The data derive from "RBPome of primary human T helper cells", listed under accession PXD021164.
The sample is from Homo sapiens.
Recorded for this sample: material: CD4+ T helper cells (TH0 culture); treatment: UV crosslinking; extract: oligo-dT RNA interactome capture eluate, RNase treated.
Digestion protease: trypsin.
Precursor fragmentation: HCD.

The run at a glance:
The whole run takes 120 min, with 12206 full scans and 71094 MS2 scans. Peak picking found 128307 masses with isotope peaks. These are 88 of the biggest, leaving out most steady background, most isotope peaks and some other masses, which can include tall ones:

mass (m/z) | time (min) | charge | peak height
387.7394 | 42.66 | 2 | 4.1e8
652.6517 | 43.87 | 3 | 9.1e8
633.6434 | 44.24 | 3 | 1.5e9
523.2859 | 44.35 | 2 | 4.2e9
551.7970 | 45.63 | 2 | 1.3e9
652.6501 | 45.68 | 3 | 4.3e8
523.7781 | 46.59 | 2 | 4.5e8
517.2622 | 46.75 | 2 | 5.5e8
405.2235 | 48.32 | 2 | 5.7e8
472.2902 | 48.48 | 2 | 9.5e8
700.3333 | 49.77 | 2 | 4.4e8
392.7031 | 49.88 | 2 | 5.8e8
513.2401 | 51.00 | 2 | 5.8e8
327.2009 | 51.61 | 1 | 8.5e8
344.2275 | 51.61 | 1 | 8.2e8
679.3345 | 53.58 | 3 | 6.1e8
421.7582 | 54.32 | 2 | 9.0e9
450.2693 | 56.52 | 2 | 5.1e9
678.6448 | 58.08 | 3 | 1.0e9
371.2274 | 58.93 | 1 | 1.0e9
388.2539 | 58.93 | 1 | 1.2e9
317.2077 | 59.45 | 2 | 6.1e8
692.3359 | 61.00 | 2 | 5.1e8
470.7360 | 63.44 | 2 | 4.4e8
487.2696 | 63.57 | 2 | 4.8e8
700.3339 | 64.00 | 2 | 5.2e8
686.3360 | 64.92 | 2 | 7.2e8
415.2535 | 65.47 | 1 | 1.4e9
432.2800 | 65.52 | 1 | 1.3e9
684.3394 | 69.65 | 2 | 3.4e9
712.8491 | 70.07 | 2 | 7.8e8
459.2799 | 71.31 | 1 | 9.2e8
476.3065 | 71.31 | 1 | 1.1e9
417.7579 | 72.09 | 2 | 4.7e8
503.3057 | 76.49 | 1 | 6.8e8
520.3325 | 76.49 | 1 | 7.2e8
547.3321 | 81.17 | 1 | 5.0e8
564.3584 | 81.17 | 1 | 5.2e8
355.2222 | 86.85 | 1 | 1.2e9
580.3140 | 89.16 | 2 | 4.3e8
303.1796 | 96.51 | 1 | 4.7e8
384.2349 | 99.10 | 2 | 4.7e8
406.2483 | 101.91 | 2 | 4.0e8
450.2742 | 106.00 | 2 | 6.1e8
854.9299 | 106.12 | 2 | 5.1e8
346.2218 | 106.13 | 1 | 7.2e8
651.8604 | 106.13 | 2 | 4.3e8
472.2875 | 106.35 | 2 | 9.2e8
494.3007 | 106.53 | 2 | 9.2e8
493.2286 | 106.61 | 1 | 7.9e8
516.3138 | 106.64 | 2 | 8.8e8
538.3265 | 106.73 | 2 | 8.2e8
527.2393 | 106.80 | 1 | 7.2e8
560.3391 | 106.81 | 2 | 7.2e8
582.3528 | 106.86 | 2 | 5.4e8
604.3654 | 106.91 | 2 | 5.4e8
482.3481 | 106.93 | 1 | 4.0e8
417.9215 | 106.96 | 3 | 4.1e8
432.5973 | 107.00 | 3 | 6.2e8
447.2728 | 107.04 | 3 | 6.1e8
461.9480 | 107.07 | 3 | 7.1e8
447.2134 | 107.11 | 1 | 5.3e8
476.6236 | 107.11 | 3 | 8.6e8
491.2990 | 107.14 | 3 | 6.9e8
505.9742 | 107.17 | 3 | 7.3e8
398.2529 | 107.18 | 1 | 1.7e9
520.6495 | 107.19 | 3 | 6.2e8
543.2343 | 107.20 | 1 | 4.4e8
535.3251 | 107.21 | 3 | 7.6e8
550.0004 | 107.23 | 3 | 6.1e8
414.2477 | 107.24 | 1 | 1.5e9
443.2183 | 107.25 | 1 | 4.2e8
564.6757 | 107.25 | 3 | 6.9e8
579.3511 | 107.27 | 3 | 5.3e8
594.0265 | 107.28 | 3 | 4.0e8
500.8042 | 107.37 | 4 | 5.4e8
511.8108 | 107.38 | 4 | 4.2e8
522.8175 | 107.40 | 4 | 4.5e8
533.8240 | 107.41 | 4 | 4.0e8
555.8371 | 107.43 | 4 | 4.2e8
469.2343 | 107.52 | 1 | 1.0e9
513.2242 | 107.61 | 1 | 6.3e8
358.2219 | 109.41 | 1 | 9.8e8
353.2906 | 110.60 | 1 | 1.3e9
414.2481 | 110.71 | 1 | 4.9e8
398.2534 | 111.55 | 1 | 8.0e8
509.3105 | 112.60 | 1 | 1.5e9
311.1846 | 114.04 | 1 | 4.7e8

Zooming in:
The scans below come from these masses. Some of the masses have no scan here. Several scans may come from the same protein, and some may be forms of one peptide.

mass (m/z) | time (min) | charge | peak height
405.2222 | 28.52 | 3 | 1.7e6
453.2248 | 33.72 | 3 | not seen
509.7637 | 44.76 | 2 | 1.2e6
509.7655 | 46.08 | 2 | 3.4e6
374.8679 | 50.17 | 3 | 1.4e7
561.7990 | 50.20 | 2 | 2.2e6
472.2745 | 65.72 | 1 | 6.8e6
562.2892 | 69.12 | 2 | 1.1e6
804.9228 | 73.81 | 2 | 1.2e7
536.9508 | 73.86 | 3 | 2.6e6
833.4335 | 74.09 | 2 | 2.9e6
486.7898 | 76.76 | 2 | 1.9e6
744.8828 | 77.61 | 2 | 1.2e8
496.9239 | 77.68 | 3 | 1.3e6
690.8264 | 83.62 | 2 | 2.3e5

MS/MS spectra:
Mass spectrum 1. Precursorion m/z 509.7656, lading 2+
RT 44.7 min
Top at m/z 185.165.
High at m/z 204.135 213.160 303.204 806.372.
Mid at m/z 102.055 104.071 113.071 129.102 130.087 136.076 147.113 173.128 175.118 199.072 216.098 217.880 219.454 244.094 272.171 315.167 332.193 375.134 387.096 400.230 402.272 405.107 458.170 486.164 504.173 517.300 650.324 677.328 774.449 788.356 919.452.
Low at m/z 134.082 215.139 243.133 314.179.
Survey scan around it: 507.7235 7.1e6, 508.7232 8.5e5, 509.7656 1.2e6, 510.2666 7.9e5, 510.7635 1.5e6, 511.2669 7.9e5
Fragment annotation: no assignments
Likeliest peptide: unidentified

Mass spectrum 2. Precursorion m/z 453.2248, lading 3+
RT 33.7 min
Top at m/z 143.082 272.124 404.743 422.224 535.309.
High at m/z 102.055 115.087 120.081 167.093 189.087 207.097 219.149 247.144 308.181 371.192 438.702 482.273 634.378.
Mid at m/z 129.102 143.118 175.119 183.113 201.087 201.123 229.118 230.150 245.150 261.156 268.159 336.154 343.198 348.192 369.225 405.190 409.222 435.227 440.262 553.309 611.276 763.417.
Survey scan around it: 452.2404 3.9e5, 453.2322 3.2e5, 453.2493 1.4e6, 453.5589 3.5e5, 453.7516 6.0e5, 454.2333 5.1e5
Fragment annotation: 175.119 y1; 409.222 y3; 611.276 y5; 438.702 y7^2; 482.273 b4; 553.309 b5
Likeliest peptide: RLPDAH[Carbamidomethyl]SDYAR - 75%
Protein: RNA-binding protein 14 (RBM14, Q96PK6), if the peptide is right

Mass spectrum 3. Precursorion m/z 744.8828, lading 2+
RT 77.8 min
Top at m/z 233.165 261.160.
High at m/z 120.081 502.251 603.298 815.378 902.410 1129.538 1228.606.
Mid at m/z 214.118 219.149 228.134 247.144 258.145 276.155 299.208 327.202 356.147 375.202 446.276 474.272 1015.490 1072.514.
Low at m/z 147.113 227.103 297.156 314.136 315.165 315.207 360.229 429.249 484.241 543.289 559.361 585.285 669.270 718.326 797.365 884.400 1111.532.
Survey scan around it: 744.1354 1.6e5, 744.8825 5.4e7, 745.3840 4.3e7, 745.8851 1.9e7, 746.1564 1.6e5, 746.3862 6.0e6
Fragment annotation: 147.113 y1; 276.155 y2; 502.251 y4; 603.298 y5; 718.326 y6; 815.378 y7; 902.410 y8; 1015.490 y9; 1072.514 y10; 1129.538 y11; 1228.606 y12; 261.160 b2; 360.229 b3; 474.272 b5; 258.145 y2-H2O; 484.241 y4-H2O; 585.285 y5-H2O; 797.365 y7-H2O; 884.400 y8-H2O; 1111.532 y11-H2O; 233.165 a2; 446.276 a5; 214.118 int(VGG); 219.149 int(FV-CO); 227.103 int(PE); 228.134 int(GGL); 247.144 int(FV); 314.136 int(PDT); 315.165 int(GGLS); 327.202 int(VGGL); 356.147 int(PEE); 669.270 int(PDTPEE); 120.081 immonium F
Likeliest peptide: IFVGGLSPDTPEEK - 99%
Protein: Heterogeneous nuclear ribonucleoprotein D0 (HNRNPD, Q14103)

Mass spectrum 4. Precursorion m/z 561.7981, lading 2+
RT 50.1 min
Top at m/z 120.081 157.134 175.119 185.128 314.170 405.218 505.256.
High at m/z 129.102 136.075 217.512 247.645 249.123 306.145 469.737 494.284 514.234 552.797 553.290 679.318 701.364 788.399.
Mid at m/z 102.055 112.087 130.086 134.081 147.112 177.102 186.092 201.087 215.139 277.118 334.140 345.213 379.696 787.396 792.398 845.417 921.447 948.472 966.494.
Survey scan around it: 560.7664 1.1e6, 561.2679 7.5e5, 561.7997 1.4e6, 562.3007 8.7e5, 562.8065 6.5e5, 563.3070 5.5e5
Fragment annotation: 175.119 y1; 494.284 y3; 405.218 y6^2; 469.737 y7^2; 505.256 y8^2; 185.128 b2; 314.170 b3; 948.472 b8; 679.318 y5-NH3; 792.398 y6-NH3; 921.447 y7-NH3; 157.134 a2; 552.797 prec-H2O^2; 553.290 prec-NH3^2; 201.087 int(AE); 102.055 immonium E; 112.087 immonium R-NH3; 136.075 immonium Y
Likeliest peptide: LAELSDYRR - 99%
Protein: RNA-binding protein 14 (RBM14, Q96PK6)

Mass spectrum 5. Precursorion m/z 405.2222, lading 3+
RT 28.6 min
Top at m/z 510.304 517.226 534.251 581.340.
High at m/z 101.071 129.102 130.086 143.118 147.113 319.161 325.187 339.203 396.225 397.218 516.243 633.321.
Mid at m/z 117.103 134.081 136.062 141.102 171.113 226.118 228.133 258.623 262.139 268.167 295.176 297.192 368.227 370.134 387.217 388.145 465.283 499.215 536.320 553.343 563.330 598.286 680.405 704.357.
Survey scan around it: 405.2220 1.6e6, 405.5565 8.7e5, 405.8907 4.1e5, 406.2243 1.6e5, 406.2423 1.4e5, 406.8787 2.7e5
Fragment annotation: 147.113 y1; 262.139 y2; 319.161 y3; 534.251 y5; 633.321 y6; 704.357 y7; 397.218 b4; 510.304 b5; 581.340 b6; 680.405 b7; 129.102 y1-H2O; 130.086 y1-NH3; 516.243 y5-H2O; 517.226 y5-NH3; 258.623 y5-H2O^2; 226.118 b2-NH3; 563.330 b6-H2O; 396.225 b8-NH3^2; 553.343 a6; 143.118 int(GL-CO); 171.113 int(GL); 228.133 int(VQ); 268.167 int(PGL); 325.187 int(GPGL); 339.203 int(PGLA); 388.145 int(QSGD); 101.071 immonium Q
Likeliest peptide: [Carbamidomethyl]-KGPGLAVQSGDK - 70%
Protein: RNA-binding protein 14 (RBM14, Q96PK6), if the peptide is right

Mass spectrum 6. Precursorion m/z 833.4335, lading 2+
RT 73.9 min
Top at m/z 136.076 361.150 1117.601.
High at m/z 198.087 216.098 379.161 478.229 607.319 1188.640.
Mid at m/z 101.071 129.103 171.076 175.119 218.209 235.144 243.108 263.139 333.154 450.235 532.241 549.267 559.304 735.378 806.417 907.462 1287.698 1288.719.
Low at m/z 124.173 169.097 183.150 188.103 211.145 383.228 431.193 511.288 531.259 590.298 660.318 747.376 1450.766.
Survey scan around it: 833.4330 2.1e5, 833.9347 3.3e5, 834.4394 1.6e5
Fragment annotation: 175.119 y1; 607.319 y5; 735.378 y6; 806.417 y7; 907.462 y8; 1117.601 y10; 559.304 y10^2; 1188.640 y11; 1287.698 y12; 1450.766 y13; 216.098 b2; 379.161 b3; 478.229 b4; 549.267 b5; 590.298 y5-NH3; 198.087 b2-H2O; 361.150 b3-H2O; 531.259 b5-H2O; 101.071 a1; 188.103 a2; 450.235 a4; 169.097 int(AP); 183.150 int(PL-CO); 211.145 int(PL); 235.144 int(YV-CO); 263.139 int(YV); 383.228 int(APLT); 511.288 int(PLTAQ); 136.076 immonium Y
Likeliest peptide: [Carbamidomethyl]-ASYVAPLTAQPATYR - 65%
Protein: RNA-binding protein 14 (RBM14, Q96PK6), if the peptide is right

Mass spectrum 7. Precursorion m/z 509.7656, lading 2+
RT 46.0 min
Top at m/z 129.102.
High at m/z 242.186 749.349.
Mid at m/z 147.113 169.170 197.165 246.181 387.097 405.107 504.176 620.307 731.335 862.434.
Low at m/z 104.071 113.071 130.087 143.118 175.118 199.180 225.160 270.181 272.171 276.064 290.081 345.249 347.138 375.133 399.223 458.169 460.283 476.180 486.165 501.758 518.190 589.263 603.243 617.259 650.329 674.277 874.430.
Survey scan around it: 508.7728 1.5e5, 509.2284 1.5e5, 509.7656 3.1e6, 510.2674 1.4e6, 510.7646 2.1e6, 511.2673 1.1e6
Fragment annotation: 147.113 y1; 246.181 y2; 345.249 y3; 620.307 y5; 749.349 y6; 862.434 y7; 270.181 b2; 399.223 b3; 674.277 b5; 130.087 y1-NH3; 731.335 y6-H2O; 129.102 a1; 242.186 a2; 276.064 int(C[Carbamidomethyl]D); 290.081 int(EC[Carbamidomethyl]); 375.133 int(C[Carbamidomethyl]DV); 387.097 int(EC[Carbamidomethyl]D-H2O); 405.107 int(EC[Carbamidomethyl]D); 504.176 int(EC[Carbamidomethyl]DV); 518.190 int(IEC[Carbamidomethyl]D)
Likeliest peptide: [Carbamidomethyl]-VIEC[Carbamidomethyl]DVVK - 85%
Protein: RNA-binding protein 14 (RBM14, Q96PK6)

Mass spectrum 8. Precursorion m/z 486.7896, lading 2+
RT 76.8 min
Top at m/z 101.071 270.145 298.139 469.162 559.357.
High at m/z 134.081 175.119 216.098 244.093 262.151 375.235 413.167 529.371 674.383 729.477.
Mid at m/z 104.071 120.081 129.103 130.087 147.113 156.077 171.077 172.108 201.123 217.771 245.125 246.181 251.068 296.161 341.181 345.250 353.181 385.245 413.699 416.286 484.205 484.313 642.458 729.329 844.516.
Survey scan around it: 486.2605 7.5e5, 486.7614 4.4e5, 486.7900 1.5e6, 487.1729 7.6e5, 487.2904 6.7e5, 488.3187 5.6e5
Fragment annotation: 147.113 y1; 246.181 y2; 345.250 y3; 416.286 y4; 529.371 y5; 642.458 y6; 844.516 y8; 244.093 b2; 129.103 y1-H2O; 130.087 y1-NH3; 101.071 a1; 216.098 a2; 385.245 int(SLLA)
Likeliest peptide: [Carbamidomethyl]-ADSLLAVVK - 80%; alternatively AD[Carbamidomethyl]SLLAVVK - 5%
The site of the modification is ambiguous.
Protein: Scaffold attachment factor B1 (SAFB, Q15424) (or a close relative)

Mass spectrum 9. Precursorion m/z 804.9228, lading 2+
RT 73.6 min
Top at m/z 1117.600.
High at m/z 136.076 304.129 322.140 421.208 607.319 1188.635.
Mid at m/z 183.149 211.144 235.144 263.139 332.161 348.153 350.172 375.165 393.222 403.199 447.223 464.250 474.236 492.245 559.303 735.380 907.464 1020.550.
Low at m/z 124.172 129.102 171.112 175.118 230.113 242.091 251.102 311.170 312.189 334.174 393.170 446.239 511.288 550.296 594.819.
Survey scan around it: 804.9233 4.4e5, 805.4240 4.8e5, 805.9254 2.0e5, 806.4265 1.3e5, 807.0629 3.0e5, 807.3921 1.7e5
Fragment annotation: 175.118 y1; 607.319 y5; 735.380 y6; 907.464 y8; 1020.550 y9; 1117.600 y10; 559.303 y10^2; 1188.635 y11; 594.819 y11^2; 322.140 b3; 421.208 b4; 492.245 b5; 550.296 y10-H2O^2; 304.129 b3-H2O; 403.199 b4-H2O; 474.236 b5-H2O; 464.250 a5; 171.112 int(VA); 183.149 int(PL-CO); 211.144 int(PL); 235.144 int(YV-CO); 251.102 int(SY); 263.139 int(YV); 312.189 int(PLT); 332.161 int(SYV-H2O); 334.174 int(YVA); 350.172 int(SYV); 511.288 int(PLTAQ); 136.076 immonium Y
Likeliest peptide: ASYVAPLTAQPATYR - 99%
Protein: RNA-binding protein 14 (RBM14, Q96PK6)

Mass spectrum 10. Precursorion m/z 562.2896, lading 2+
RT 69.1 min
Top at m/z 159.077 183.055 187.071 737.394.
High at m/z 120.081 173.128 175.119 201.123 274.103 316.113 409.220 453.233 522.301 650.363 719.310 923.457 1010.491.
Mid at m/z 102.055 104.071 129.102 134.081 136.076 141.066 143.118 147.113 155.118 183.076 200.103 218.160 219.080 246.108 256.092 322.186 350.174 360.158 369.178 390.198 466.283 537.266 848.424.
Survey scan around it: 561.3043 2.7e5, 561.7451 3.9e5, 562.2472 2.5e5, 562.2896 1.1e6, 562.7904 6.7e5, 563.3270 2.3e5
Fragment annotation: 175.119 y1; 322.186 y2; 409.220 y3; 522.301 y4; 650.363 y5; 737.394 y6; 923.457 y7; 1010.491 y8; 201.123 b2; 369.178 b3-H2O; 173.128 a2; 246.108 int(SE[Carbamidomethyl]-CO); 256.092 int(SE[Carbamidomethyl]-H2O); 274.103 int(SE[Carbamidomethyl]); 120.081 immonium F
Likeliest peptide: LSE[Carbamidomethyl]SQLSFR - 90%
Protein: RNA-binding protein 14 (RBM14, Q96PK6)

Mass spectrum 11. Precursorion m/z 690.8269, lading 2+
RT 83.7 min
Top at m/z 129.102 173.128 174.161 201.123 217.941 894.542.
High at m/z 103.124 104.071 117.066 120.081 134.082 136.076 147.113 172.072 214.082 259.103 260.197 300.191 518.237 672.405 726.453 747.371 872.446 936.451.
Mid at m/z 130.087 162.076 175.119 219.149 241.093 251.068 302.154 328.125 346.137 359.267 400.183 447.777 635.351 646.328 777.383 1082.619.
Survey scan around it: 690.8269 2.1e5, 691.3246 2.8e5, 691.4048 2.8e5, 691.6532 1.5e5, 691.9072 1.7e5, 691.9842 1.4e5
Fragment annotation: 147.113 y1; 260.197 y2; 359.267 y3; 936.451 y7; 259.103 b2; 346.137 b3; 129.102 y1-H2O; 130.087 y1-NH3; 241.093 b2-H2O; 328.125 b3-H2O; 117.066 a1
Likeliest peptide: [Carbamidomethyl]-SNSVEM[Oxidation]DWVLK - 70%
Protein: Heterogeneous nuclear ribonucleoprotein H2 (HNRNPH2, P55795), if the peptide is right

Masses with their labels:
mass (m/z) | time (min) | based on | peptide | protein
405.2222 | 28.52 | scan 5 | [Carbamidomethyl]-KGPGLAVQSGDK (uncertain) | RBM14, if the peptide is right
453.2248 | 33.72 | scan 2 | RLPDAH[Carbamidomethyl]SDYAR (uncertain) | RBM14, if the peptide is right
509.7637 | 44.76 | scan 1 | no label | -
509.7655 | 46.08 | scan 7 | [Carbamidomethyl]-VIEC[Carbamidomethyl]DVVK | RBM14
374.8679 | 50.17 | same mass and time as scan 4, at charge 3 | LAELSDYRR | RBM14
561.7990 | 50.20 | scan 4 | LAELSDYRR | RBM14
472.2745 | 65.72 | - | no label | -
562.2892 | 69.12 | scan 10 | LSE[Carbamidomethyl]SQLSFR | RBM14
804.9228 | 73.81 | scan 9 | ASYVAPLTAQPATYR | RBM14
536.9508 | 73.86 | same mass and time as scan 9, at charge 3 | ASYVAPLTAQPATYR | RBM14
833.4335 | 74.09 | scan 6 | [Carbamidomethyl]-ASYVAPLTAQPATYR (uncertain) | RBM14, if the peptide is right
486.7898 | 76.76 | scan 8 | [Carbamidomethyl]-ADSLLAVVK (site uncertain) | SAFB (or a close relative)
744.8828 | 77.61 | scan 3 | IFVGGLSPDTPEEK | HNRNPD
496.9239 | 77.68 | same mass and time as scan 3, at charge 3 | IFVGGLSPDTPEEK | HNRNPD
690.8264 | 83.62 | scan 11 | [Carbamidomethyl]-SNSVEM[Oxidation]DWVLK (uncertain) | HNRNPH2, if the peptide is right

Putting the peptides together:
- Scans 4, 7, 9 and 10: 4 peptides of RNA-binding protein 14 (RBM14, Q96PK6). These scans cover residues 105-112, 224-238 and 608-625 of its 669 residues. Scans 2, 5 and 6 may belong here too.